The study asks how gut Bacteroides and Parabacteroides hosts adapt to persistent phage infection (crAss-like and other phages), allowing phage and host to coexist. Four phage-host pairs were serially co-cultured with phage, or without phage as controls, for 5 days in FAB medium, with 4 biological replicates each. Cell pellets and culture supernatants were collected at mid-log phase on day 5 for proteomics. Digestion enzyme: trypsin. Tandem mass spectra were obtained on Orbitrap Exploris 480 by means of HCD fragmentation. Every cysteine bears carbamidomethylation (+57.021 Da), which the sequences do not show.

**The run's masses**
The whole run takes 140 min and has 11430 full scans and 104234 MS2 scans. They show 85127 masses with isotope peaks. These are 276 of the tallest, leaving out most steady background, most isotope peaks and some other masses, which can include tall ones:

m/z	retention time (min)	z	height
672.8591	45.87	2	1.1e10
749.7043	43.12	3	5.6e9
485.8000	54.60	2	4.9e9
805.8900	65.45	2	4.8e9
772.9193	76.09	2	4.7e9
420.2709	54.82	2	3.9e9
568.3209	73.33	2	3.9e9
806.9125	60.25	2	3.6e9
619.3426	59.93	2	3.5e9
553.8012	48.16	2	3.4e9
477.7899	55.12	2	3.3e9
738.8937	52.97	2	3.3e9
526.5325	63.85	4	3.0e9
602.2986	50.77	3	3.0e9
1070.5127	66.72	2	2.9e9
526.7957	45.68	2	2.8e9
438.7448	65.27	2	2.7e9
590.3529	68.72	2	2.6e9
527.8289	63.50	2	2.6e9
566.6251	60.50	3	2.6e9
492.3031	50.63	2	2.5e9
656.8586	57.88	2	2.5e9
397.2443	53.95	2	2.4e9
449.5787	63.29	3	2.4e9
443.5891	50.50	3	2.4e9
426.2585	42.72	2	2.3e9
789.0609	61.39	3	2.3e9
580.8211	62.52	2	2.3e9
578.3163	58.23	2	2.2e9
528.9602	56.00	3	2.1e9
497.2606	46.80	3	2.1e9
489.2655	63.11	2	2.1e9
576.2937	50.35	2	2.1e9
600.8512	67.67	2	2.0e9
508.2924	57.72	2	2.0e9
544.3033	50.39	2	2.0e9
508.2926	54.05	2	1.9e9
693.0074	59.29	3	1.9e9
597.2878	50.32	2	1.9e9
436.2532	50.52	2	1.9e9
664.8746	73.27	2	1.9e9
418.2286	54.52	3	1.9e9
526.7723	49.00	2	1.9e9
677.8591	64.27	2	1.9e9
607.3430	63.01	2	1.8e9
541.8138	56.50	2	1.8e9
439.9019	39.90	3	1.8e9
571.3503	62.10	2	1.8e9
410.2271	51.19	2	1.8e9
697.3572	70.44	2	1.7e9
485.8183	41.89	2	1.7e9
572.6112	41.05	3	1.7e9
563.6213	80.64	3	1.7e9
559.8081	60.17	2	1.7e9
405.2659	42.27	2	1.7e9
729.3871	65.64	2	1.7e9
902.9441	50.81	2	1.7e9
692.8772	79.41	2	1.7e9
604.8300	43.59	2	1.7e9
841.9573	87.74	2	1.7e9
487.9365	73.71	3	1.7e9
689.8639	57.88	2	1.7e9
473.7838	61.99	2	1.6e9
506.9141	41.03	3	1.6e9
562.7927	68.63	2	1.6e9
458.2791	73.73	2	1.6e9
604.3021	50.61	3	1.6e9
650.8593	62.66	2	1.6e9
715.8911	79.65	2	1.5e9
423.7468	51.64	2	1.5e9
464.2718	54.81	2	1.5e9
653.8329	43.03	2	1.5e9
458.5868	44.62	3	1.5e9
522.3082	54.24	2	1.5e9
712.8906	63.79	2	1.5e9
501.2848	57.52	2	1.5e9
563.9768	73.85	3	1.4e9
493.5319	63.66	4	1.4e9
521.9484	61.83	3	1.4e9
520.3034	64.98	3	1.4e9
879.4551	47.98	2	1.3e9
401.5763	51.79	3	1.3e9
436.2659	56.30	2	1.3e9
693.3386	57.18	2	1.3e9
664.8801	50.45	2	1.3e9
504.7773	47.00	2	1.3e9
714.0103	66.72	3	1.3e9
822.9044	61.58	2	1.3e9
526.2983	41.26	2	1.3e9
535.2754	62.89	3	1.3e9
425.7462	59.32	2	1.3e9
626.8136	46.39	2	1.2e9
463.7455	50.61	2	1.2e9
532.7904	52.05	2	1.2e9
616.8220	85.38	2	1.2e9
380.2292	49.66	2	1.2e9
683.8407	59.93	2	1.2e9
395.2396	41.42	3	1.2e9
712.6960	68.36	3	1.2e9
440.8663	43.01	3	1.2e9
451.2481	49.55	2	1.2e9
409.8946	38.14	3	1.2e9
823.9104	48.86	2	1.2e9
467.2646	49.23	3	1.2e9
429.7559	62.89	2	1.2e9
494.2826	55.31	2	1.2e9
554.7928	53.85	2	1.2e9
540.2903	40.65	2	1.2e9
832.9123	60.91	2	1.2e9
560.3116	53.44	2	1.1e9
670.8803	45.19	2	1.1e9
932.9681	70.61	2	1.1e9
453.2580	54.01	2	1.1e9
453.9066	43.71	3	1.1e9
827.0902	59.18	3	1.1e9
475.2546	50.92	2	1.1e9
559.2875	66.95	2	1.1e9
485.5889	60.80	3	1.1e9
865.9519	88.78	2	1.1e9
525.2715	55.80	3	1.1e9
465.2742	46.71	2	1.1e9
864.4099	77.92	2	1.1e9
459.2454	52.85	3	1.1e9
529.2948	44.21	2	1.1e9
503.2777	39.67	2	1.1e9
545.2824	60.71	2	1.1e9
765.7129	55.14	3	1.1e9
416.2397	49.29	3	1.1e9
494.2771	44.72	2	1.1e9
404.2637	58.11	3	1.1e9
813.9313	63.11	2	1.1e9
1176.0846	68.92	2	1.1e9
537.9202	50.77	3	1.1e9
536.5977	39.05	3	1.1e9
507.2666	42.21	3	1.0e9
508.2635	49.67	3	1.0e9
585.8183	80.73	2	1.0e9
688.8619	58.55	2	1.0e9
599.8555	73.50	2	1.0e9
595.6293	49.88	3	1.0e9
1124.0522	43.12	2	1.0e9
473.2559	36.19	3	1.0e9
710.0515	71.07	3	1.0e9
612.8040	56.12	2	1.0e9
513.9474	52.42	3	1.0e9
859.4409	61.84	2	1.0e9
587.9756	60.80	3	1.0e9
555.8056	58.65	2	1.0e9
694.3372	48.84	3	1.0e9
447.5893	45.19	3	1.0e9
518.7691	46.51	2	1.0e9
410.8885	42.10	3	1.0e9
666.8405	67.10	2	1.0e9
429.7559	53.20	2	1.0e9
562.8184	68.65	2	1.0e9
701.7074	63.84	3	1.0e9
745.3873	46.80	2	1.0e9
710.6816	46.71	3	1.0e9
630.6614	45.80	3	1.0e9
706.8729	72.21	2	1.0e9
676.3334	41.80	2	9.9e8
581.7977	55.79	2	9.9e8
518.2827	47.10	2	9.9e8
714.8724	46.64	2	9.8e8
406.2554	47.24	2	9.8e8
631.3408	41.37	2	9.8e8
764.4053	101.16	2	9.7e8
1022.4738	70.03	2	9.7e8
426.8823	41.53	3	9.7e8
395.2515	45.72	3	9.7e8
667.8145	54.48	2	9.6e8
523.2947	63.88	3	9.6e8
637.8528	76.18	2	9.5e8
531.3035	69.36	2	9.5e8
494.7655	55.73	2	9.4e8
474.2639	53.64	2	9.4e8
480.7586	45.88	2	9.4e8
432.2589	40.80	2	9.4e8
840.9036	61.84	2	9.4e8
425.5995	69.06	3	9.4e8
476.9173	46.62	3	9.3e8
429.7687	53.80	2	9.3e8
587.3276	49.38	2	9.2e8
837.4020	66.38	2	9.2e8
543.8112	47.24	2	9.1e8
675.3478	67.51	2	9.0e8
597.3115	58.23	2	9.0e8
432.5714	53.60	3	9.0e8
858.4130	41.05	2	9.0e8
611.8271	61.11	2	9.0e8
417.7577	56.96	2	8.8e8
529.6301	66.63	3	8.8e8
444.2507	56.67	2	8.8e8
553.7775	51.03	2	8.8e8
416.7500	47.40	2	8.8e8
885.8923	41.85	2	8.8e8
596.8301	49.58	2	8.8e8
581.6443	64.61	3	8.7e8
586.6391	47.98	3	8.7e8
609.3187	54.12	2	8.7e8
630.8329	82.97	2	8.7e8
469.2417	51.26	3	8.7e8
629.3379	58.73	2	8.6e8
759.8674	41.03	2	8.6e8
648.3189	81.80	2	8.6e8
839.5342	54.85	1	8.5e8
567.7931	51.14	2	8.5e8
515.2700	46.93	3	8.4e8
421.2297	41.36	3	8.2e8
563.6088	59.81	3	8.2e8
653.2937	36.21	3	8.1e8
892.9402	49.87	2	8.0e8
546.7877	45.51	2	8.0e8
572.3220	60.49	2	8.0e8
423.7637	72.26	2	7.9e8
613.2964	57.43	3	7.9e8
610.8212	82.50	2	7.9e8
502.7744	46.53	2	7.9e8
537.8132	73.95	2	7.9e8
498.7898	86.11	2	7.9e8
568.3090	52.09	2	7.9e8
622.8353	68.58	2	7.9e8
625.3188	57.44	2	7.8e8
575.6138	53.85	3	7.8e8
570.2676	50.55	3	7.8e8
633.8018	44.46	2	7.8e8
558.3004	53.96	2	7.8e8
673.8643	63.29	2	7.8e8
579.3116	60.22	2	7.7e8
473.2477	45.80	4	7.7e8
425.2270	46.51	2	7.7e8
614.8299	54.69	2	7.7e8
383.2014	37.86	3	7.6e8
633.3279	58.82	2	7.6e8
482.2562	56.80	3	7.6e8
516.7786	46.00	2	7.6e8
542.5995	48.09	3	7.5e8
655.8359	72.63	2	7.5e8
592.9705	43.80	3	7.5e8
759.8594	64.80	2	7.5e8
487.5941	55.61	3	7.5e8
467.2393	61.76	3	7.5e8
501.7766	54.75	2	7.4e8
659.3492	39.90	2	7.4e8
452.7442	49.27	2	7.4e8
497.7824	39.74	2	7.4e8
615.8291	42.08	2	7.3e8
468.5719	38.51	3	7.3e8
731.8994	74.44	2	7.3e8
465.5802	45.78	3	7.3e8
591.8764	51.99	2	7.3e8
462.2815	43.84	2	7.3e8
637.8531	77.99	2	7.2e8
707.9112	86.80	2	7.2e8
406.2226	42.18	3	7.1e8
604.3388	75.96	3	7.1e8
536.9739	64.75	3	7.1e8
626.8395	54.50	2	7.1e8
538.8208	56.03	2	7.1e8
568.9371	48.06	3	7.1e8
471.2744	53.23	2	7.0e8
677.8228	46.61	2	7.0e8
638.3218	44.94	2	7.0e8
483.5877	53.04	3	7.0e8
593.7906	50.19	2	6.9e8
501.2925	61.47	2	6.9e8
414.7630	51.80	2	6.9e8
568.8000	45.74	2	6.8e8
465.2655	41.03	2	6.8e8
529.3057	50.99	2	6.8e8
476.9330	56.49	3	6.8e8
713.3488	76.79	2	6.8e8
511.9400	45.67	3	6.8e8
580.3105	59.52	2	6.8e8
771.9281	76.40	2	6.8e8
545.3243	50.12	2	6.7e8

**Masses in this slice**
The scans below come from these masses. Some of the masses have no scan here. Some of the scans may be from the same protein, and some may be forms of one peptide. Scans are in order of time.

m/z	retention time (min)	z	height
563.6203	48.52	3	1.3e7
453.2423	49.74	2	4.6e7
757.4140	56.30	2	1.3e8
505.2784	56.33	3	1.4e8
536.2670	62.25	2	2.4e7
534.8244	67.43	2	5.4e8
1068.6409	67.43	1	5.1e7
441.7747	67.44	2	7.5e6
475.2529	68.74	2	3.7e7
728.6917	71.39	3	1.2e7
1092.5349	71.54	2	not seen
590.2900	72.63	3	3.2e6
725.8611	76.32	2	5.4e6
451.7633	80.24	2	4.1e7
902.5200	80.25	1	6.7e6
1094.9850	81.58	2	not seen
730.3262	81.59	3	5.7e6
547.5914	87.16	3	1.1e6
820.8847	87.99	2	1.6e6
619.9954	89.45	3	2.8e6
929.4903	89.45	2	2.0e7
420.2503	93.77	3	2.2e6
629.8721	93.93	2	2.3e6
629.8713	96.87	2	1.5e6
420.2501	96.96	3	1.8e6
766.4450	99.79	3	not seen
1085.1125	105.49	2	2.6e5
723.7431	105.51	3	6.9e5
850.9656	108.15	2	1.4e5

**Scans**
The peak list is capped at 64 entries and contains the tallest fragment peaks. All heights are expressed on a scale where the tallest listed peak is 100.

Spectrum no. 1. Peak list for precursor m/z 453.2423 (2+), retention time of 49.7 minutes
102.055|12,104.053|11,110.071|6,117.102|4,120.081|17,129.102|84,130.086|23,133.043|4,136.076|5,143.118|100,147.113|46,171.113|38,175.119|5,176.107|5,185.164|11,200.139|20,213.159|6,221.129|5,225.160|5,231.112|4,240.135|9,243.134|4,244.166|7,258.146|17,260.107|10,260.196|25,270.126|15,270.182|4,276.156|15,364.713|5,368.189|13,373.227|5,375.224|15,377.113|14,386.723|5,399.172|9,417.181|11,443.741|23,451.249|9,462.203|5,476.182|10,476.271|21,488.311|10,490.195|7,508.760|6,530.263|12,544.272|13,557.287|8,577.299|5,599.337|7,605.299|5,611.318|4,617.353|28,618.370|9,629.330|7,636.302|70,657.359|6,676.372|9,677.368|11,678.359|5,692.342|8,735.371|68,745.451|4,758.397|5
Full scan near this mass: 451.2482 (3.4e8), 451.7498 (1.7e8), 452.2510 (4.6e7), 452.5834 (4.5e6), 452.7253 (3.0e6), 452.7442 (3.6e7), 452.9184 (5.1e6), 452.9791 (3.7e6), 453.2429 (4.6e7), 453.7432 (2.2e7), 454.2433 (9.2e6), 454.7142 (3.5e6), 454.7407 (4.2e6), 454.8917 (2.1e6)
Proposed sequence: GLVCTDLK
Certainty: 99%
Protein: DNA-directed RNA polymerase subunit beta' (rpoC, A0A412Y7M5, Bacteroides intestinalis)
Explained peaks:
ion	m/z
y1-H2O+	129.102
y1-NH3+	130.086
imm(C(cam))	133.043
a2+	143.118
y1+	147.113
b2+	171.113
internal LV-CO	185.164
internal LV	213.159
internal VC	260.107
y2+	260.196
b3+	270.182
y6++	368.189
y3+	375.224
internal CTD	377.113
internal VCTD	476.182
y4+	476.271
internal CTDL	490.195
y5+	636.302
y6+	735.371

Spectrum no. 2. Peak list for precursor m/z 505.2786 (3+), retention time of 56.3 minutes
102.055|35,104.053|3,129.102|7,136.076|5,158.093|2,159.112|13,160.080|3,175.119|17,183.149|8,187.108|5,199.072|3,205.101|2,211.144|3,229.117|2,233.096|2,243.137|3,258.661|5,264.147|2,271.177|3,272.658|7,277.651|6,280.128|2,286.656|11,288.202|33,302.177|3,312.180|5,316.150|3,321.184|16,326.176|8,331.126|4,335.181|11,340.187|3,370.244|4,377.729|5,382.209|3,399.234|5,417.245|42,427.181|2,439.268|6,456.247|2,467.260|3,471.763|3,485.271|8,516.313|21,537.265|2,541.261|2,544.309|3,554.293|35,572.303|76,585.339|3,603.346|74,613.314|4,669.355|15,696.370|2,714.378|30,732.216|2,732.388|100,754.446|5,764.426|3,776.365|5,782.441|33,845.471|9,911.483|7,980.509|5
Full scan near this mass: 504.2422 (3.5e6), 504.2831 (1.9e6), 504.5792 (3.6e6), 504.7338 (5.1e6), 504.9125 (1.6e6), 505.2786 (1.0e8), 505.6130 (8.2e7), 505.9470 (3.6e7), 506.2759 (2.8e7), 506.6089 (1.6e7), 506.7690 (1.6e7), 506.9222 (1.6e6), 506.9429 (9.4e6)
Proposed sequence: KIQDSPIESVEIR
Certainty: 99%
Protein: DNA-directed RNA polymerase subunit beta' (rpoC, A0A412Y7M5, Bacteroides intestinalis)
Explained peaks:
ion	m/z
imm(E)	102.055
y1-NH3+	158.093
internal SV-CO	159.112
y1+	175.119
internal PI-CO	183.149
internal SV	187.108
internal PI	211.144
internal VE	229.117
b4++	243.137
y4++	258.661
y2-NH3+	271.177
b5-H2O++	277.651
b5++	286.656
y2+	288.202
y5++	302.177
internal ESV	316.150
b6-H2O++	326.176
internal QDS	331.126
b6++	335.181
internal PIE	340.187
b3+	370.244
y3-H2O+	399.234
y3+	417.245
b8++	456.247
b4-H2O+	467.260
y8++	471.763
b4+	485.271
y4+	516.313
a5+	544.309
b5-H2O+	554.293
b5+	572.303
y5-H2O+	585.339
y5+	603.346
b6+	669.355
y6-H2O+	714.378
y6+	732.388
a7+	754.446
b7-H2O+	764.426
b7+	782.441
y7+	845.471
b8+	911.483
b9-H2O+	980.509

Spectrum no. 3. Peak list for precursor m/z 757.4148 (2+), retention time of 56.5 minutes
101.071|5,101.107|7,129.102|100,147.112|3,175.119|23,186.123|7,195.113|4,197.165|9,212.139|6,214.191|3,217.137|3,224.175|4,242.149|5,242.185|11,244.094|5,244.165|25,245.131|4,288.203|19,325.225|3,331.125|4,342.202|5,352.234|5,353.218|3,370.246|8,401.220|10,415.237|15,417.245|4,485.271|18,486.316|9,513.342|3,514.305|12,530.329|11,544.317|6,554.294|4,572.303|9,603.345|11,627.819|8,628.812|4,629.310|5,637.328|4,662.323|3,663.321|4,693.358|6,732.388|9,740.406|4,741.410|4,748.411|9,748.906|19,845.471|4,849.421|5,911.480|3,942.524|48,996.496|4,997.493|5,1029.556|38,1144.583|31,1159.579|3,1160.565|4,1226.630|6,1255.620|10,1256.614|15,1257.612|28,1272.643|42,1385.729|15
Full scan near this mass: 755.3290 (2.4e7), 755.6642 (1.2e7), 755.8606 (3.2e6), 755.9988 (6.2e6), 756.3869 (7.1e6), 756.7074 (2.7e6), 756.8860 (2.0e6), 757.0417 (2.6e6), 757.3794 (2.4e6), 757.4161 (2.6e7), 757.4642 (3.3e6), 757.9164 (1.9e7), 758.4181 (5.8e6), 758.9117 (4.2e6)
The same neutral mass as scan 2, at another charge and at about the same time. Shared peaks include that scan's b5+, b8+, y1+, y2+, y3+, y5+, y6+ and y7+.
Proposed sequence: KIQDSPIESVEIR
Certainty: 99%
Protein: DNA-directed RNA polymerase subunit beta' (rpoC, A0A412Y7M5, Bacteroides intestinalis)
Explained peaks:
ion	m/z
imm(Q)	101.071
a1+	101.107
y1+	175.119
a2+	214.191
b2-H2O+	224.175
internal IQ	242.149
b2+	242.185
internal QD	244.094
y2+	288.203
internal QDS	331.125
internal VEI	342.202
b3-H2O+	352.234
b3-NH3+	353.218
b3+	370.246
y3+	417.245
b4+	485.271
b5-H2O+	554.294
b5+	572.303
y5+	603.345
y11-H2O++	627.819
y6+	732.388
prec-H2O++	748.411
prec-NH3++	748.906
y7+	845.471
b8+	911.480
y8+	942.524
y9+	1029.556
y10+	1144.583
b11+	1226.630
y11-NH3+	1255.620
y11-NH3+ iso1	1256.614
y11+	1272.643
y12+	1385.729

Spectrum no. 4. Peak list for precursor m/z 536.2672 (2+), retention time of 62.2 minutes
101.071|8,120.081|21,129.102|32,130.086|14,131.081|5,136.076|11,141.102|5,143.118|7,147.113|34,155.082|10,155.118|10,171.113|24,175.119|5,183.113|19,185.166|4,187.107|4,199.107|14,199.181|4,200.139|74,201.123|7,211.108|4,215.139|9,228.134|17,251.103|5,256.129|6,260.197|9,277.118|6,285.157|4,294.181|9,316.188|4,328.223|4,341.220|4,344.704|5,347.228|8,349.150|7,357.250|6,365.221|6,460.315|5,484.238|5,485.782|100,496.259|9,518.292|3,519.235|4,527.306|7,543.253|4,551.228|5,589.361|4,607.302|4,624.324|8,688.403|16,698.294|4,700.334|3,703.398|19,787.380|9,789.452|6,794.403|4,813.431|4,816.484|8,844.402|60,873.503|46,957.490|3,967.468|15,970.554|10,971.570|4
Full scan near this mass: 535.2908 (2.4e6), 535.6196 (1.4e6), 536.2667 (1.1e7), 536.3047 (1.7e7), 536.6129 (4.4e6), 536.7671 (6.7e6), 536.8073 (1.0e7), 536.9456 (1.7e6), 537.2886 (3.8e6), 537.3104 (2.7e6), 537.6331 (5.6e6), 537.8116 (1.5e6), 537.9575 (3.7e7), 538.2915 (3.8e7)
Proposed sequence: NLGYQMAFK
Certainty: 99%
Protein: DNA-directed RNA polymerase subunit beta' (rpoC, A0A412Y7M5, Bacteroides intestinalis)
Explained peaks:
ion	m/z
imm(Q)	101.071
imm(F)	120.081
y1-H2O+	129.102
y1-NH3+	130.086
imm(Y)	136.076
y1+	147.113
a2+	200.139
b2-NH3+	211.108
b2+	228.134
b3+	285.157
y2+	294.181
internal GYQ	349.150
y3+	365.221
y4+	496.259
y5+	624.324
y6+	787.380
y7+	844.402
y8+	957.490
Likely co-fragmented peptide: TPGLNELSIK [z=2] - b2+ 199.107, b3+ 256.129, y2+ 260.197, y3+ 347.228, y4+ 460.315, y6+ 703.398, y7+ 816.484, y8+ 873.503, y9+ 970.554

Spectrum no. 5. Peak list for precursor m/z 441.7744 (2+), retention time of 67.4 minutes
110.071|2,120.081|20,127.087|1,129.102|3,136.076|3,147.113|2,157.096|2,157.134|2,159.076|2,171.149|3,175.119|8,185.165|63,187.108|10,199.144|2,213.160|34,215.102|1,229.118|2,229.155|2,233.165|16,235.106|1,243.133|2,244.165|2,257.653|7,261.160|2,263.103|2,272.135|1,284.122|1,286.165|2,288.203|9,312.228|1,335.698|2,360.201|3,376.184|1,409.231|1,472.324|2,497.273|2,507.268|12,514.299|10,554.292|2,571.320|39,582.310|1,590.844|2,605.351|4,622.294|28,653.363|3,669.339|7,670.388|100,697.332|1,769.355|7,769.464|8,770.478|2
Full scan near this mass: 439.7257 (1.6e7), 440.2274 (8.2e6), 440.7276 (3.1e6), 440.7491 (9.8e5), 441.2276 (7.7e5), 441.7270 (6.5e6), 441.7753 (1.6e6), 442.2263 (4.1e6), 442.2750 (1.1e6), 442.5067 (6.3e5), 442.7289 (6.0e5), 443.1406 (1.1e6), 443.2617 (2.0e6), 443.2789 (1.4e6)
Proposed sequence: IVVGPELR
Certainty: 99%
Protein: DNA-directed RNA polymerase subunit beta' (rpoC, A0A412Y7M5, Bacteroides intestinalis)
Explained peaks:
ion	m/z
internal VG-CO	129.102
internal VG	157.096
internal VV-CO	171.149
y1+	175.119
a2+	185.165
internal VV	199.144
b2+	213.160
internal EL	243.133
y4++	257.653
internal GPE	284.122
y5++	286.165
y2+	288.203
b3+	312.228
y6++	335.698
y4-NH3+	497.273
y4+	514.299
y5-NH3+	554.292
y5+	571.320
y6-NH3+	653.363
y6+	670.388

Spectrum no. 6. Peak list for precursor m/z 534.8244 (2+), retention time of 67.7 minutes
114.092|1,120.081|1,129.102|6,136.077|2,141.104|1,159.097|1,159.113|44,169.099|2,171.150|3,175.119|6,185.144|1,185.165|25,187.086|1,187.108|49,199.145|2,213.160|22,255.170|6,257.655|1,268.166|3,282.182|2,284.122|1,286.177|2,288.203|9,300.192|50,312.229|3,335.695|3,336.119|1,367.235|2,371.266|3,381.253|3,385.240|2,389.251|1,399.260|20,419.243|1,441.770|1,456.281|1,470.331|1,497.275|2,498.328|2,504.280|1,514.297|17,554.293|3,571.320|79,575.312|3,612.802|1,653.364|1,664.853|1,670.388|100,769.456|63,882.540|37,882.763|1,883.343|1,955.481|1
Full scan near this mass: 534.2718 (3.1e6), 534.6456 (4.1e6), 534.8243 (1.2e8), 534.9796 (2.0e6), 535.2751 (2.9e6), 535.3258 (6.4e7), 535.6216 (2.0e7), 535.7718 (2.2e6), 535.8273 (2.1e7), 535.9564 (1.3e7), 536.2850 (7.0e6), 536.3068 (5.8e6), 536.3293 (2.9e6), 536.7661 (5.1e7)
Against scan 5, this peptide measures about 186.10 Da heavier. The two peak together, so the shorter may have broken off the longer in the ion source. The peaks in common include that scan's y1+, y2+, y4+, y5+, y6+ and y6++. Moved by the same mass: that scan's b2+ to 399.260 (b4+ here), b3+ to 498.328 (b5+ here).
Proposed sequence: SVIVVGPELR
Certainty: 99%
Protein: DNA-directed RNA polymerase subunit beta' (rpoC, A0A412Y7M5, Bacteroides intestinalis)
Explained peaks:
ion	m/z
a2+	159.113
b2-H2O+	169.099
internal VV-CO	171.150
y1+	175.119
internal VI-CO	185.165
b2+	187.108
internal VV	199.145
internal VI	213.160
b3-H2O+	282.182
internal GPE	284.122
y2+	288.203
b3+	300.192
internal VIV	312.229
y6++	335.695
a4+	371.266
b4-H2O+	381.253
b4+	399.260
y8++	441.770
a5+	470.331
y4-NH3+	497.275
b5+	498.328
y4+	514.297
y5-NH3+	554.293
y5+	571.320
y6-NH3+	653.364
y6+	670.388
y7+	769.456
y8+	882.540

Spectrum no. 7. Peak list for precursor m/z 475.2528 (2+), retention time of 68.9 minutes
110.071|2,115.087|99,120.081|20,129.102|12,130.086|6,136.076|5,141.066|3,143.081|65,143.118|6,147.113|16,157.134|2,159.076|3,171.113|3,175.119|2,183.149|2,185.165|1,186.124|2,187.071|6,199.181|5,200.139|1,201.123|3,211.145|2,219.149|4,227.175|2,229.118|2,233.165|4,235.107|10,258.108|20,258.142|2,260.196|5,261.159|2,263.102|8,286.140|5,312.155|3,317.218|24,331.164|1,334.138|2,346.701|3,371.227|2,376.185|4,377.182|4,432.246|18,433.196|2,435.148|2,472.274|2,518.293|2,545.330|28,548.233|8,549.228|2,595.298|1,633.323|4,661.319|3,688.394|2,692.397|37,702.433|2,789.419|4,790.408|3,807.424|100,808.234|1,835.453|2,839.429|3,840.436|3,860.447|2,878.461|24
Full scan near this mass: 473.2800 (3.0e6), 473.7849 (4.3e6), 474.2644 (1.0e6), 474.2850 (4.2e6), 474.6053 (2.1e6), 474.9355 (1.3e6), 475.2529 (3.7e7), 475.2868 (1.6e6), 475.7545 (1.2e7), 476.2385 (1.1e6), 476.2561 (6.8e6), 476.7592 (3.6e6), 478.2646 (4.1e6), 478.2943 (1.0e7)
Proposed sequence: AADFLDGIK
Certainty: 99%
Protein: DNA-directed RNA polymerase subunit beta' (rpoC, A0A412Y7M5, Bacteroides intestinalis)
Explained peaks:
ion	m/z
a2+	115.087
imm(F)	120.081
y1-H2O+	129.102
y1-NH3+	130.086
b2+	143.081
internal GI-CO	143.118
y1+	147.113
internal AD-CO	159.076
internal GI	171.113
internal AD	187.071
internal LD-CO	201.123
internal LD	229.118
internal FL-CO	233.165
internal DF-CO	235.107
b3+	258.108
y2+	260.196
internal FL	261.159
internal DF	263.102
internal LDG	286.140
y3+	317.218
internal ADF	334.138
y6++	346.701
internal DFL	376.185
y4+	432.246
y5+	545.330
y6+	692.397
y7-H2O+	789.419
y7+	807.424
y8-H2O+	860.447
y8+	878.461

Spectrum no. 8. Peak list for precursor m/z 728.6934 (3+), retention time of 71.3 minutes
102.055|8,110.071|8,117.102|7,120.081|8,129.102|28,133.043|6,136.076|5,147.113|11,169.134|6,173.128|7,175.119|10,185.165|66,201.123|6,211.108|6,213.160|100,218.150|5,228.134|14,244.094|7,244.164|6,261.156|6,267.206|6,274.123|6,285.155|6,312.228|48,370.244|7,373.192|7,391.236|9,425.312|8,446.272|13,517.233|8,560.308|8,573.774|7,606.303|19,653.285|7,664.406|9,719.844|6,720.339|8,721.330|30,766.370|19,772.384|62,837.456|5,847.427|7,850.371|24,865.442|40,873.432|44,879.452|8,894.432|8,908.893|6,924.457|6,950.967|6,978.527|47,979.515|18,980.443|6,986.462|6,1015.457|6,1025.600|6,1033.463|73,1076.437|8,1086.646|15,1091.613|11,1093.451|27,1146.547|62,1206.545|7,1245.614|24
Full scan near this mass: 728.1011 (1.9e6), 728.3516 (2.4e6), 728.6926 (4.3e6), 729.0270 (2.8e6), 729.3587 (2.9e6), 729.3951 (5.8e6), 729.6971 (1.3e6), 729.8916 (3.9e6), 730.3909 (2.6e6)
Proposed sequence: LVDVSHDVIINEEDCGTLR
Certainty: 99%
Protein: DNA-directed RNA polymerase subunit beta' (rpoC, A0A412Y7M5, Bacteroides intestinalis)
Explained peaks:
ion	m/z
imm(E)	102.055
imm(H)	110.071
imm(C(cam))	133.043
y1+	175.119
a2+	185.165
b2+	213.160
internal IN	228.134
internal NE	244.094
y4+	446.272
y5+	606.303
y6+	721.330
b7+	766.370
b8-H2O+	847.427
y7+	850.371
b8+	865.442
b9+	978.527
y17++	986.462
y9-NH3+	1076.437
b10+	1091.613
y9+	1093.451
y10+	1206.545
Likely co-fragmented peptide: VLVLCTPDAEAAAK [z=2] - y1+ 147.113, y2+ 218.150, b3+ 312.228, b4+ 425.312, y6+ 560.308, y8+ 772.384, y9+ 873.432, y10+ 1033.463, y11+ 1146.547, y12+ 1245.614

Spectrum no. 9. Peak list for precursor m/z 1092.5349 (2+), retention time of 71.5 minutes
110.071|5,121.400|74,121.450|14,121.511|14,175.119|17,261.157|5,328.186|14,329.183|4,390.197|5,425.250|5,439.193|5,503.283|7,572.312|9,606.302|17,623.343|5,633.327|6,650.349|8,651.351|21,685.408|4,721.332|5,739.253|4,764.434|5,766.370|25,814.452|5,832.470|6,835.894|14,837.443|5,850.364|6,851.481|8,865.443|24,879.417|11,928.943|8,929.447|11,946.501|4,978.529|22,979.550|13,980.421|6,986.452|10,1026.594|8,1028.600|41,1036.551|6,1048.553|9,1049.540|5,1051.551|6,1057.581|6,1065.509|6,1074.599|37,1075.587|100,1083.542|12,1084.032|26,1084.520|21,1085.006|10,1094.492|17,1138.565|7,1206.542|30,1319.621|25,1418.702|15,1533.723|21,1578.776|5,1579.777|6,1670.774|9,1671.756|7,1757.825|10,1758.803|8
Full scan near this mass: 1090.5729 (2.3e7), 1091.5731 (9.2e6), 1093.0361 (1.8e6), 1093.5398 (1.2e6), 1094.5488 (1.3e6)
The same neutral mass as scan 8, in a different charge state and at about the same time. Recurring here: scan 8's b8+, b9+, y1+, y5+, y6+, y7+, y10+ and y17++.
Proposed sequence: LVDVSHDVIINEEDCGTLR
Certainty: 99%
Protein: DNA-directed RNA polymerase subunit beta' (rpoC, A0A412Y7M5, Bacteroides intestinalis)
Explained peaks:
ion	m/z
imm(H)	110.071
y1+	175.119
b3+	328.186
internal DVSH	439.193
y5+	606.302
b6-H2O+	633.327
b6+	651.351
y6+	721.332
b7+	766.370
y14++	835.894
a8+	837.443
y7+	850.364
b8+	865.443
y15++	879.417
y16++	928.943
y16++ iso1	929.447
b9+	978.529
y17++	986.452
prec-H2O++	1083.542
prec-NH3++	1084.032
y10+	1206.542
y11+	1319.621
y12+	1418.702
y13+	1533.723
b14+	1578.776
b14+ iso1	1579.777
y14+	1670.774
y15+	1757.825

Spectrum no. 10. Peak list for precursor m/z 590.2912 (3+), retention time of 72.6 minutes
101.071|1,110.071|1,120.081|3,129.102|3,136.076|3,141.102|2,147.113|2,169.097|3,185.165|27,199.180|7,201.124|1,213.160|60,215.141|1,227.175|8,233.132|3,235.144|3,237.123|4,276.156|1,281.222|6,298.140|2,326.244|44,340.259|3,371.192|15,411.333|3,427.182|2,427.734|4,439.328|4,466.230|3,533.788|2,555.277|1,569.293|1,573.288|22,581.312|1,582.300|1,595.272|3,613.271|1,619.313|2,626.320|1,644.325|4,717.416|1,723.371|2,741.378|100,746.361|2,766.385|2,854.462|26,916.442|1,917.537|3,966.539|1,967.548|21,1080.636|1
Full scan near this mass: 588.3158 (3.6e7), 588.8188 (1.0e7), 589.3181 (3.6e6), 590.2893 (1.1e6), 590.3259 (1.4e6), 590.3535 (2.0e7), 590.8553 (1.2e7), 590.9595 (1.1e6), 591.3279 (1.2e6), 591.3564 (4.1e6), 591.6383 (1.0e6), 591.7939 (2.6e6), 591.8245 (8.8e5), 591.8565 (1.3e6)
Proposed sequence: M[Oxidation]LQEAVDSLFDNSRK
Certainty: 90%
Protein: DNA-directed RNA polymerase subunit beta' (rpoC, A0A412Y7M5, Bacteroides intestinalis)
Explained peaks:
ion	m/z
imm(Q)	101.071
imm(F)	120.081
y1-H2O+	129.102
y1+	147.113
a2+	233.132
y5+	619.313
y11++	626.320
y13-NH3++	746.361
y6+	766.385
Likely co-fragmented peptide: VLILPAPAEEK [z=2] - b2+ 213.160, y2+ 276.156, b3+ 326.244, b4+ 439.328, y5+ 573.288, y6+ 644.325, y7+ 741.378, y8+ 854.462, y9+ 967.548, y10+ 1080.636

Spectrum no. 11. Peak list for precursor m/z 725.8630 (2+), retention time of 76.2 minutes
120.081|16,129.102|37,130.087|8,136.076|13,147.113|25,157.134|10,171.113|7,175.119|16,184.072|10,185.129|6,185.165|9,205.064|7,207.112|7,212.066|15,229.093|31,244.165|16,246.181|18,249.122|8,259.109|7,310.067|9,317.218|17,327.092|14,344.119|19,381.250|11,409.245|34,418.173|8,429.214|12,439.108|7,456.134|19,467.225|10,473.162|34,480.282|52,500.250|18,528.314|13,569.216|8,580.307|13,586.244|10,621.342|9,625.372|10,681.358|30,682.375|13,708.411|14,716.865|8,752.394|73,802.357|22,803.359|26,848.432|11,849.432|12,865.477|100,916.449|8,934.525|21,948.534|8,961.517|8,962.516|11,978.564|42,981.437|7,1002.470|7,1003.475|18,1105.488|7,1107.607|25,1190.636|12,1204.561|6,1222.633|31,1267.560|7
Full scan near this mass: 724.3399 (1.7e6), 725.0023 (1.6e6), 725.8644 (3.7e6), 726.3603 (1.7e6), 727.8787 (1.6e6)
Proposed sequence: NNDEIIATLYER
Certainty: 99%
Protein: DNA-directed RNA polymerase subunit beta' (rpoC, A0A412Y7M5, Bacteroides intestinalis)
Explained peaks:
ion	m/z
imm(Y)	136.076
internal IA-CO	157.134
y1+	175.119
internal IA	185.129
b2-NH3+	212.066
b2+	229.093
b3-NH3+	327.092
b3+	344.119
b4-NH3+	456.134
y3+	467.225
b4+	473.162
b5-NH3+	569.216
y4+	580.307
b5+	586.244
y5+	681.358
prec-H2O++	716.865
y6+	752.394
y7+	865.477
y8+	978.564
y9+	1107.607
y10+	1222.633

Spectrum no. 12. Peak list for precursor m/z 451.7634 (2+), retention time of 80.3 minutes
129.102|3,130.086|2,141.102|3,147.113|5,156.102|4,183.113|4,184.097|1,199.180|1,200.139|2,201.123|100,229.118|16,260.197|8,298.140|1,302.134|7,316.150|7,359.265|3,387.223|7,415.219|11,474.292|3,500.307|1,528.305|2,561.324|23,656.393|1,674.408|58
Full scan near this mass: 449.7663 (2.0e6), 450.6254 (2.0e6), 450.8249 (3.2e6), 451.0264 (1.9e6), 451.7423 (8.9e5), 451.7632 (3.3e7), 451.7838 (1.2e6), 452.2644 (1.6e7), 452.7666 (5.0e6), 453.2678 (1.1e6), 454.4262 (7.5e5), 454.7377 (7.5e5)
Proposed sequence: DIISDVIK
Certainty: 99%
Protein: DNA-directed RNA polymerase subunit beta' (rpoC, A0A412Y7M5, Bacteroides intestinalis)
Explained peaks:
ion	m/z
y1-H2O+	129.102
y1-NH3+	130.086
y1+	147.113
a2+	201.123
b2+	229.118
y2+	260.197
internal ISD-H2O	298.140
internal SDV	302.134
internal ISD	316.150
y3+	359.265
internal ISDV	415.219
y4+	474.292
y5+	561.324
y6-H2O+	656.393
y6+	674.408

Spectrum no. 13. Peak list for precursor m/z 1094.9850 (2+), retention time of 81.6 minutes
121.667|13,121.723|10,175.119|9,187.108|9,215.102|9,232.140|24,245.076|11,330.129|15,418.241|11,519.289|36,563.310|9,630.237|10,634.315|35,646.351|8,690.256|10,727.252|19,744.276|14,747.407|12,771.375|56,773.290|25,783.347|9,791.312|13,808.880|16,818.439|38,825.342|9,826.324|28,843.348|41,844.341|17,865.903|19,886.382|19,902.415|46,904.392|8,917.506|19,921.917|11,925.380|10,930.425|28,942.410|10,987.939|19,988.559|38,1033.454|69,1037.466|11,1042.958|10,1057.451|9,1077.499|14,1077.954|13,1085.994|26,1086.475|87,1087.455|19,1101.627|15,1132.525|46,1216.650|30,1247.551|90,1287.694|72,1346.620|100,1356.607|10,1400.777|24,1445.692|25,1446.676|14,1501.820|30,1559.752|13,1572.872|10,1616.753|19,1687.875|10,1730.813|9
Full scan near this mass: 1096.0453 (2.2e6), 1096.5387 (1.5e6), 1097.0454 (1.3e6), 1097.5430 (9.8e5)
Proposed sequence: DVDENGNVVDVMMHDTSVGR
Certainty: 99%
Protein: DNA-directed RNA polymerase subunit beta' (rpoC, A0A412Y7M5, Bacteroides intestinalis)
Explained peaks:
ion	m/z
y1+	175.119
a2+	187.108
b2+	215.102
y2+	232.140
internal DE	245.076
b3+	330.129
y4+	418.241
y5+	519.289
b6+	630.237
y6+	634.315
b7-NH3+	727.252
b7+	744.276
y7+	771.375
y15++	808.880
b8-H2O+	825.342
b8-NH3+	826.324
b8+	843.348
y16++	865.903
y8+	902.415
y17-NH3++	921.917
y17++	930.425
b9+	942.410
y18++	987.939
y9+	1033.454
y19++	1037.466
b10+	1057.451
prec-NH3++	1086.475
y10+	1132.525
y11+	1247.551
y12+	1346.620
y13+	1445.692
y15+	1616.753

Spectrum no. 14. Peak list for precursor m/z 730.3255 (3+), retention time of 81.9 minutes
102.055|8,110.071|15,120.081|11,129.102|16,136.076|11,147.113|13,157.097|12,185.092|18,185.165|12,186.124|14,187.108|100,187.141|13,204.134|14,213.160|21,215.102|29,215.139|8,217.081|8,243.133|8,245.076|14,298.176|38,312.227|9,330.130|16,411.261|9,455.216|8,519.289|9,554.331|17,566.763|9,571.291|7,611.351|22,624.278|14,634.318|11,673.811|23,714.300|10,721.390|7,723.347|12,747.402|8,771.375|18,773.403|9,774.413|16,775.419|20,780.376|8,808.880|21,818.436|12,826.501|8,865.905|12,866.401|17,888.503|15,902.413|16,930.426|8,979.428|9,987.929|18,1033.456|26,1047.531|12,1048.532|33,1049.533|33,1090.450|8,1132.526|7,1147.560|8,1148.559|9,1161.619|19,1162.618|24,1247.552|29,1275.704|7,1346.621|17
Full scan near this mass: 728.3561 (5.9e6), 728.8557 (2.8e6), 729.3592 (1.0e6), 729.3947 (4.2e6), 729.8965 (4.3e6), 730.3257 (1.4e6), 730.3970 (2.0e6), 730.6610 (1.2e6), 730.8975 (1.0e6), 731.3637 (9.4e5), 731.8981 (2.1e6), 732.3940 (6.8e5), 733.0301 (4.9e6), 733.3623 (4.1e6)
The same neutral mass as scan 13, in a different charge state and at about the same time. Recurring here: that scan's y9+, y10+, y11+, y12+, y15++, y16++, y17++ and y18++.
Proposed sequence: DVDENGNVVDVMMHDTSVGR
Certainty: 99%
Protein: DNA-directed RNA polymerase subunit beta' (rpoC, A0A412Y7M5, Bacteroides intestinalis)
Explained peaks:
ion	m/z
imm(E)	102.055
imm(H)	110.071
internal VG-CO	129.102
internal VG	157.097
a2+	187.108
b2+	215.102
internal DT	217.081
internal DE	245.076
b3+	330.130
y5+	519.289
y10++	566.763
y11++	624.278
y6+	634.318
y12++	673.811
y13++	723.347
y7+	771.375
y14++	780.376
y15++	808.880
y16++	865.905
y16++ iso1	866.401
y8+	902.413
y17++	930.426
b18++	979.428
y18++	987.929
y9+	1033.456
y10+	1132.526
y11+	1247.552
y12+	1346.621
Likely co-fragmented peptide: SPIICLYGPPGVGK [z=2] - y1+ 147.113, b2+ 185.092, y2+ 204.134, b3+ 298.176, b4+ 411.261, y6+ 554.331, b5+ 571.291, y7+ 611.351, y8+ 774.413, y10+ 1047.531

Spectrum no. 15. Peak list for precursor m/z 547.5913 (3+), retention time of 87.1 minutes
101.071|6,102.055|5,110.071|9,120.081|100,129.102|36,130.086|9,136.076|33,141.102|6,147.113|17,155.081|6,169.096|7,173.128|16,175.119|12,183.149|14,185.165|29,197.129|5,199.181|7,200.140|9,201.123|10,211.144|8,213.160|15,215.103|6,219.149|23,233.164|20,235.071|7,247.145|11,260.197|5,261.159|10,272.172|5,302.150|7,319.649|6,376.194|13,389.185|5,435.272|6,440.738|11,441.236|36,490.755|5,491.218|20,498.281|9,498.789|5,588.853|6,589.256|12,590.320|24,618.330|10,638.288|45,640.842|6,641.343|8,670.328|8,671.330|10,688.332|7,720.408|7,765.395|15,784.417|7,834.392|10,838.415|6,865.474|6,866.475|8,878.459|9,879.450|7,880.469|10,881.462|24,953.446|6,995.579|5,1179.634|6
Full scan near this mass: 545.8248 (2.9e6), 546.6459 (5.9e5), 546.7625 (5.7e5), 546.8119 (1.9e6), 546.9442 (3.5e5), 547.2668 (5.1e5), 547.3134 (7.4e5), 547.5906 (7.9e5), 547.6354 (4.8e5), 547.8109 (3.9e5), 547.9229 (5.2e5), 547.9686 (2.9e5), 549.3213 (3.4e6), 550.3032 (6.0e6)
Proposed sequence: M[Oxidation]LQEAVDSLFDNSR
Certainty: 80%
Other possibilities: MLQESVDSLFDNSR (prob. 15%)
Protein: DNA-directed RNA polymerase subunit beta' (rpoC, A0A412Y7M5, Bacteroides intestinalis), if the peptide is right
Explained peaks (best match):
ion	m/z
imm(Q)	101.071
imm(E)	102.055
imm(F)	120.081
y1+	175.119
b2-CH4SO+	197.129
y5++	319.649
y3+	376.194
b3+	389.185
y4+	491.218
b5+	589.256
y5+	638.288
b6-H2O+	670.328
b6+	688.332
y7+	838.415
y8+	953.446

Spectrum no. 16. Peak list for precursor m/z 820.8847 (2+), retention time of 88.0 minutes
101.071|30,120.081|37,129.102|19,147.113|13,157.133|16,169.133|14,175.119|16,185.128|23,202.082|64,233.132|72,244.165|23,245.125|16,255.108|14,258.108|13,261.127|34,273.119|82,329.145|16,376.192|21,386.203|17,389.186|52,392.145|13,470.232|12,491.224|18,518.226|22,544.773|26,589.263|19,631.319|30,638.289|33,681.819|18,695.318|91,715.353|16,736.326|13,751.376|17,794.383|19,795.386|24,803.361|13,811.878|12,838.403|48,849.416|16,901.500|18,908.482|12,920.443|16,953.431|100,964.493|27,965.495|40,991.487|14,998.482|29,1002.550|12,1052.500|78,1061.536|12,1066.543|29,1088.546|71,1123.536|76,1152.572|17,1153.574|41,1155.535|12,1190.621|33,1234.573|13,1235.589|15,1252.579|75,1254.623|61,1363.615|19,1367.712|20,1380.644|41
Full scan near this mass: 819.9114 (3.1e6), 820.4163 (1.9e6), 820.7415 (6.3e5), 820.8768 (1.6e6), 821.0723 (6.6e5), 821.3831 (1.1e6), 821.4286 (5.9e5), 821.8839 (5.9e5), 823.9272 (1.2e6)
Proposed sequence: M[Oxidation]LQEAVDSLFDNSR
Certainty: 99%
Protein: DNA-directed RNA polymerase subunit beta' (rpoC, A0A412Y7M5, Bacteroides intestinalis)
Explained peaks:
ion	m/z
imm(Q)	101.071
imm(F)	120.081
y1+	175.119
a2+	233.132
y2-NH3+	245.125
internal QE	258.108
b2+	261.127
internal QEA	329.145
y3+	376.192
b3+	389.186
y4+	491.224
b4+	518.226
b5+	589.263
y5+	638.289
y12-H2O++	681.819
y6+	751.376
b7+	803.361
prec-H2O++	811.878
y7+	838.403
y8+	953.431
y9+	1052.500
y10+	1123.536
y11-H2O+	1234.573
y11+	1252.579
y12-NH3+	1363.615
y12+	1380.644
Likely co-fragmented peptide: NSALTSTGLVPFM[Oxidation]ER [z=2] - b2+ 202.082, b3+ 273.119, b4+ 386.203, y5+ 695.318, y6+ 794.383, y8+ 964.493, y10+ 1152.572

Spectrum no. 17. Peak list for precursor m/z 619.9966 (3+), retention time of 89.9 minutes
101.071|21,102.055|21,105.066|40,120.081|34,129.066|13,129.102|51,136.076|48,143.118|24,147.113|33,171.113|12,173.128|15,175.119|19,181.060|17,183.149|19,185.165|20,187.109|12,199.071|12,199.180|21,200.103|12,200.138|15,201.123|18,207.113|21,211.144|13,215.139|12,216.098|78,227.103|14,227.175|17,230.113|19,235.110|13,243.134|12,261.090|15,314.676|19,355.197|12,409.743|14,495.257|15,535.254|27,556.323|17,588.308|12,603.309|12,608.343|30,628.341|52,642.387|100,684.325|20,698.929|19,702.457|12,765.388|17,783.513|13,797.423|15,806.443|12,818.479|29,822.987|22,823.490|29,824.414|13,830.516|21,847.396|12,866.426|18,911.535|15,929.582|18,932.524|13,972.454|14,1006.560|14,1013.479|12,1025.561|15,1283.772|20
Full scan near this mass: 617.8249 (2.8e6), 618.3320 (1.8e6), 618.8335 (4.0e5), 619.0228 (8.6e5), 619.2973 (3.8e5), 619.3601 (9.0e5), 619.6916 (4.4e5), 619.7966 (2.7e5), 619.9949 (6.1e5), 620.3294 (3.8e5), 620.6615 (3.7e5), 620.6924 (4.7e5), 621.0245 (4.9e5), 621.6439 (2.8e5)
Proposed sequence: AGAEGGQIIENPILSNFK
Certainty: 99%
Protein: DNA-directed RNA polymerase subunit beta' (rpoC, A0A412Y7M5, Bacteroides intestinalis)
Explained peaks:
ion	m/z
a2+	101.071
imm(E)	102.055
imm(F)	120.081
b2+	129.066
y1-H2O+	129.102
y1+	147.113
b3+	200.103
y7++	409.743
y4+	495.257
y5+	608.343
b8+	684.325
b9+	797.423
y7+	818.479
y8+	932.524

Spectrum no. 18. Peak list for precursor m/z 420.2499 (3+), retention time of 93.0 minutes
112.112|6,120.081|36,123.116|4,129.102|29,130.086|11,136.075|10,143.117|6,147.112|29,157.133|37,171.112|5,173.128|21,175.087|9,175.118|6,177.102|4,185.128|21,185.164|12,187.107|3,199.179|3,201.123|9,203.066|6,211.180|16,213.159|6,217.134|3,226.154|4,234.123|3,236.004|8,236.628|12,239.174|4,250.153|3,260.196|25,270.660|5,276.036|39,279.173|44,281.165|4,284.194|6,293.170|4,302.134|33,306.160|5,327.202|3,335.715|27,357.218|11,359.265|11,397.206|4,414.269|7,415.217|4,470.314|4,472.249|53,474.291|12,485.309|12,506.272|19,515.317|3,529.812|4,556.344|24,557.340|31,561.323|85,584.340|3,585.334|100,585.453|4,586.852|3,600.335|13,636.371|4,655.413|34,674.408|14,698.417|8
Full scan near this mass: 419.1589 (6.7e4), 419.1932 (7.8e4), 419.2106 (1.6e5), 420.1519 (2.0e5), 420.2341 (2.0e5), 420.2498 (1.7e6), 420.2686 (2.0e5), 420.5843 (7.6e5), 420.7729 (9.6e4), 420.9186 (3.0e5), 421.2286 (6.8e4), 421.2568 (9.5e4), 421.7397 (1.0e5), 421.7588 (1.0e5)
Against scan 12, this peptide measures about 356.22 Da heavier. The peaks in common include that scan's y1+, y2+, y3+, y4+, y5+ and y6+. Moved by the same mass: scan 12's b2+ to 585.334 (b5+ here).
Proposed sequence: SLRDIISDVIK
Certainty: 99%
Protein: DNA-directed RNA polymerase subunit beta' (rpoC, A0A412Y7M5, Bacteroides intestinalis)
Explained peaks:
ion	m/z
y1-H2O+	129.102
y1-NH3+	130.086
y1+	147.112
a2+	173.128
internal VI-CO	185.164
b2+	201.123
internal SD	203.066
internal VI	213.159
b4++	236.628
y2+	260.196
y5++	281.165
b5++	293.170
internal SDV	302.134
y3+	359.265
internal ISDV	415.217
b4+	472.249
y4+	474.291
y9++	529.812
a5+	557.340
y5+	561.323
b5+	585.334
y6+	674.408
b6+	698.417

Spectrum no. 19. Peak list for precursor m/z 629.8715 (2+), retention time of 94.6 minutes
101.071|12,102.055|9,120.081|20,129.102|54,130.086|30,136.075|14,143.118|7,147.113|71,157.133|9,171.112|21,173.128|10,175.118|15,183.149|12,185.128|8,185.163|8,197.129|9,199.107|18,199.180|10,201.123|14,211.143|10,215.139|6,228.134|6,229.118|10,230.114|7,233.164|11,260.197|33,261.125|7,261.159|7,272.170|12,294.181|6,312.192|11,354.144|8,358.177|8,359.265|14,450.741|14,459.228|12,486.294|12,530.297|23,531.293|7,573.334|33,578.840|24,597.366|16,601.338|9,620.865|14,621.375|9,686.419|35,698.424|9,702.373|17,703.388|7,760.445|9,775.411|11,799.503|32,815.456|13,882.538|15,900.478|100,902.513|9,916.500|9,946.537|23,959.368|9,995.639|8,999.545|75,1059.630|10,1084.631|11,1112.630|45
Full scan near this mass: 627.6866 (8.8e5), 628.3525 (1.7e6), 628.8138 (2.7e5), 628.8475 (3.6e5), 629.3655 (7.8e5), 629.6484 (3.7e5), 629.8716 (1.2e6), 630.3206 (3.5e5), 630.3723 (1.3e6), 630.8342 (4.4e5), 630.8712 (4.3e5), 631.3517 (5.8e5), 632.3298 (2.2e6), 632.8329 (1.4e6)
The same neutral mass as scan 18, at another charge, but 2 min later. Recurring here: that scan's b2+, b6+, y1+, y2+ and y3+.
Proposed sequence: SLRDIISDVIK
Certainty: 99%
Protein: DNA-directed RNA polymerase subunit beta' (rpoC, A0A412Y7M5, Bacteroides intestinalis)
Explained peaks:
ion	m/z
y1-H2O+	129.102
y1-NH3+	130.086
y1+	147.113
a2+	173.128
b2+	201.123
y2+	260.197
y3+	359.265
b8++	450.741
prec-H2O++	620.865
b6+	698.424
b8+	900.478
y8+	902.513
b9+	999.545
a10+	1084.631
b10+	1112.630

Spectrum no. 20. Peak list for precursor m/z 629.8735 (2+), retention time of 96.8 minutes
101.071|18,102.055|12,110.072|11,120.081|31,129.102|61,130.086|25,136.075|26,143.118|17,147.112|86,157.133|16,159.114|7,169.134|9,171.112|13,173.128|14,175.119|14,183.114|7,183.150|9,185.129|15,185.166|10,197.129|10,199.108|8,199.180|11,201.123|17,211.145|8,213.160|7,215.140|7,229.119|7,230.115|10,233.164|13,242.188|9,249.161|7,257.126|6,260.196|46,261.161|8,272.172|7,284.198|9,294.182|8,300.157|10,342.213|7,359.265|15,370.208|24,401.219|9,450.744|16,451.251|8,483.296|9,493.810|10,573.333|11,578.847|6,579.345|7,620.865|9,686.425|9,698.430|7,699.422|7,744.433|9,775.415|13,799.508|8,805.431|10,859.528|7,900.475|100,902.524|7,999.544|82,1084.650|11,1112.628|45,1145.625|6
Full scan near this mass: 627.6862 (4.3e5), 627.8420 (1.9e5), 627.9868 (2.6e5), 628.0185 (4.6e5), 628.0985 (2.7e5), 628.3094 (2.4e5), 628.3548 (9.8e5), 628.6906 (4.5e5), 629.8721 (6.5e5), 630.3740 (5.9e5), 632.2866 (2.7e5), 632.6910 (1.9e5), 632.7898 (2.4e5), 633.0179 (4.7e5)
The same precursor as scan 19, but 2 min later. The peaks in common include that scan's b8+, b8++, b9+, b10+, y1+, y2+, y3+ and y8+.
Proposed sequence: SLRDIISDVIK
Certainty: 99%
Protein: DNA-directed RNA polymerase subunit beta' (rpoC, A0A412Y7M5, Bacteroides intestinalis)
Explained peaks:
ion	m/z
y1-H2O+	129.102
y1-NH3+	130.086
y1+	147.112
a2+	173.128
b2-H2O+	183.114
internal VI-CO	185.166
b2+	201.123
internal VI	213.160
internal DI	229.119
y2-H2O+	242.188
y2+	260.196
y3+	359.265
b8++	450.744
prec-H2O++	620.865
b8+	900.475
y8+	902.524
b9+	999.544
b10+	1112.628

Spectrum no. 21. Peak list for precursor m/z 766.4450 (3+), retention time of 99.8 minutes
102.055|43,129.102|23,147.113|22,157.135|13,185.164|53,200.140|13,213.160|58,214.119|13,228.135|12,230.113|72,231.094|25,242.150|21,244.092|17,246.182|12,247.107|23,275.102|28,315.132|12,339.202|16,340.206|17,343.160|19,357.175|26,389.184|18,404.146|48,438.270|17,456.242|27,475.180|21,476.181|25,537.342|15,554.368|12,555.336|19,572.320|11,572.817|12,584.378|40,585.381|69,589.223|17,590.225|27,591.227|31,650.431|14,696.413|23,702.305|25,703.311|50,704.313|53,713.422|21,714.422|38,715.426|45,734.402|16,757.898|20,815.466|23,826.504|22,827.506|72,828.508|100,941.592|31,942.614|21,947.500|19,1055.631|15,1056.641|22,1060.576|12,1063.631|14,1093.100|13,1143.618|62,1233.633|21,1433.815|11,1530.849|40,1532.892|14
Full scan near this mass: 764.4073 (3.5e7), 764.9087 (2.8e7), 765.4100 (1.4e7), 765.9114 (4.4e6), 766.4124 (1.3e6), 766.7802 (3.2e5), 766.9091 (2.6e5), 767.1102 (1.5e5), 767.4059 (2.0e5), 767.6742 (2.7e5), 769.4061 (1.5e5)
Proposed sequence: VIVNEIVPPEAGYINTIISKK
Certainty: 90%
Protein: DNA-directed RNA polymerase subunit beta' (rpoC, A0A412Y7M5, Bacteroides intestinalis)
Explained peaks:
ion	m/z
imm(E)	102.055
y1-H2O+	129.102
y1+	147.113
a2+	185.164
b2+	213.160
y15++	815.466
y13+	1433.815
y14+	1530.849

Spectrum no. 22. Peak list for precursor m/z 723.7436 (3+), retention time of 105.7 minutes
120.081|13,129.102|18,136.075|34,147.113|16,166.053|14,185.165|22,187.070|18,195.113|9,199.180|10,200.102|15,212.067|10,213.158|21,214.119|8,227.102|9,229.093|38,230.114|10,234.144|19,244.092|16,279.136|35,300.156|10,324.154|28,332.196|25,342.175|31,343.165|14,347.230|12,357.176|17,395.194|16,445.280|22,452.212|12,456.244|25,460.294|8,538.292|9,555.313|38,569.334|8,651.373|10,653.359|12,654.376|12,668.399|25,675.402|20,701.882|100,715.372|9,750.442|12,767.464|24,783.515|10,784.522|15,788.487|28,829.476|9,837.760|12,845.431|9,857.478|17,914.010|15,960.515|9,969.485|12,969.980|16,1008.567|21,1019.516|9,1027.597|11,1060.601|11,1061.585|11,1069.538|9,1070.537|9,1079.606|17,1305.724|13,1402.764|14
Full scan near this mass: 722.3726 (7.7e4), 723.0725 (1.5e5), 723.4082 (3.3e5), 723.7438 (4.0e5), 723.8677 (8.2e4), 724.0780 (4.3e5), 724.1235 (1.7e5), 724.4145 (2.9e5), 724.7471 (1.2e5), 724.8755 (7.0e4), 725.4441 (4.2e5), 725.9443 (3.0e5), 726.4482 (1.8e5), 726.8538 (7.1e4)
Against scan 21, the neutral mass is about 128.10 Da lighter. Recurring here: scan 21's b2+ and y1+. Shifted by that mass: that scan's y13+ to 1305.724 (y12+ here), y14+ to 1402.764 (y13+ here).
Proposed sequence: VIVNEIVPPEAGYINTIISK
Certainty: 99%
Protein: DNA-directed RNA polymerase subunit beta' (rpoC, A0A412Y7M5, Bacteroides intestinalis)
Explained peaks:
ion	m/z
y1-H2O+	129.102
imm(Y)	136.075
y1+	147.113
a2+	185.165
internal PP	195.113
b2+	213.158
internal VN	214.119
internal PE	227.102
y2+	234.144
internal NE	244.092
internal PPE	324.154
y3+	347.230
internal NEI	357.176
internal PPEA	395.194
internal PPEAG	452.212
internal IVNE	456.244
b5-NH3+	538.292
b5+	555.313
b6-NH3+	651.373
y12++	653.359
b6+	668.399
y6+	675.402
y13++	701.882
b7-NH3+	750.442
b7+	767.464
y7+	788.487
y9+	1008.567
y10-H2O+	1061.585
y10+	1079.606
y12+	1305.724
y13+	1402.764

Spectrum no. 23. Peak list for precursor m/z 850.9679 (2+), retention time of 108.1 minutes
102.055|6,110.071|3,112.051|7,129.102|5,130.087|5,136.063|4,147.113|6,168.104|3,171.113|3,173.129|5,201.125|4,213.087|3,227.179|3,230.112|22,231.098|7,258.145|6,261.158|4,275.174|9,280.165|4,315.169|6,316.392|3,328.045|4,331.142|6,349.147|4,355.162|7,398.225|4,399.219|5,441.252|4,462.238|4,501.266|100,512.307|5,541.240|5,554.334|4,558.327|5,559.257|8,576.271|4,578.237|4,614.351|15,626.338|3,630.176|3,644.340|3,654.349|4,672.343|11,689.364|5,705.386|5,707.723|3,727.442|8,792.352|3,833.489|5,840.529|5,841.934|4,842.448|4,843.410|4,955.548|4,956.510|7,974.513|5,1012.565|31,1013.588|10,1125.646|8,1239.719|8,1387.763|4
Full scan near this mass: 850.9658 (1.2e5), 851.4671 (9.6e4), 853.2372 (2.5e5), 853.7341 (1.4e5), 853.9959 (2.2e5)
Proposed sequence: GGLSFNLGDIIIPEQK
Certainty: 99%
Protein: DNA-directed RNA polymerase subunit beta' (rpoC, A0A412Y7M5, Bacteroides intestinalis)
Explained peaks:
ion	m/z
imm(E)	102.055
y1-H2O+	129.102
y1-NH3+	130.087
y1+	147.113
internal GL	171.113
internal LS-CO	173.129
internal LS	201.125
y2-NH3+	258.145
y2+	275.174
b4+	315.169
internal PEQ	355.162
b5+	462.238
y4+	501.266
y10-H2O++	554.334
b6-NH3+	559.257
b6+	576.271
y5+	614.351
b7-NH3+	672.343
b7+	689.364
y6+	727.442
y7+	840.529
prec-NH3++	842.448
b9-H2O+	843.410
y8+	955.548
b10+	974.513
y9+	1012.565
y10+	1125.646
y11+	1239.719

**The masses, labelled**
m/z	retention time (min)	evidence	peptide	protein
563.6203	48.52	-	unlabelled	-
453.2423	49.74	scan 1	GLVCTDLK	rpoC
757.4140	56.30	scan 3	KIQDSPIESVEIR	rpoC
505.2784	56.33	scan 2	KIQDSPIESVEIR	rpoC
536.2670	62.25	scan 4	NLGYQMAFK	rpoC
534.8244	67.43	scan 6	SVIVVGPELR	rpoC
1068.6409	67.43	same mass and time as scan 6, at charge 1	SVIVVGPELR	rpoC
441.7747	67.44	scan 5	IVVGPELR	rpoC
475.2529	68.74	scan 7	AADFLDGIK	rpoC
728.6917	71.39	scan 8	LVDVSHDVIINEEDCGTLR	rpoC
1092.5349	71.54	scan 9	LVDVSHDVIINEEDCGTLR	rpoC
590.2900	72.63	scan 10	M[Oxidation]LQEAVDSLFDNSRK	rpoC
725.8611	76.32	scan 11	NNDEIIATLYER	rpoC
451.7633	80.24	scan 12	DIISDVIK	rpoC
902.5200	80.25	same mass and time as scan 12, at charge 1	DIISDVIK	rpoC
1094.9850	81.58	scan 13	DVDENGNVVDVMMHDTSVGR	rpoC
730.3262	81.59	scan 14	DVDENGNVVDVMMHDTSVGR	rpoC
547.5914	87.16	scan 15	M[Oxidation]LQEAVDSLFDNSR (uncertain)	rpoC, if the peptide is right
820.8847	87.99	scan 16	M[Oxidation]LQEAVDSLFDNSR	rpoC
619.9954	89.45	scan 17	AGAEGGQIIENPILSNFK	rpoC
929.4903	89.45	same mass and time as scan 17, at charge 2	AGAEGGQIIENPILSNFK	rpoC
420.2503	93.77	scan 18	SLRDIISDVIK	rpoC
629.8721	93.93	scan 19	SLRDIISDVIK	rpoC
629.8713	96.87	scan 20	SLRDIISDVIK	rpoC
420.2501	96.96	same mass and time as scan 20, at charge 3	SLRDIISDVIK	rpoC
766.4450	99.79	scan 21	VIVNEIVPPEAGYINTIISKK	rpoC
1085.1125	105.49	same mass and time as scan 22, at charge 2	VIVNEIVPPEAGYINTIISK	rpoC
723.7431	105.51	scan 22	VIVNEIVPPEAGYINTIISK	rpoC
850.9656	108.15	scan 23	GGLSFNLGDIIIPEQK	rpoC

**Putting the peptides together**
- Scans 1, 2, 3, 4, 5, 6, 7, 8, 9, 10, 11, 12, 13, 14, 16, 17, 18, 19, 20, 21, 22 and 23: 17 peptides of DNA-directed RNA polymerase subunit beta' (rpoC, A0A412Y7M5, Bacteroides intestinalis). These scans cover residues 309-323, 364-373, 565-616, 623-656, 748-765, 801-839 and 872-884 of its 1430 residues. Scan 15 may belong here too.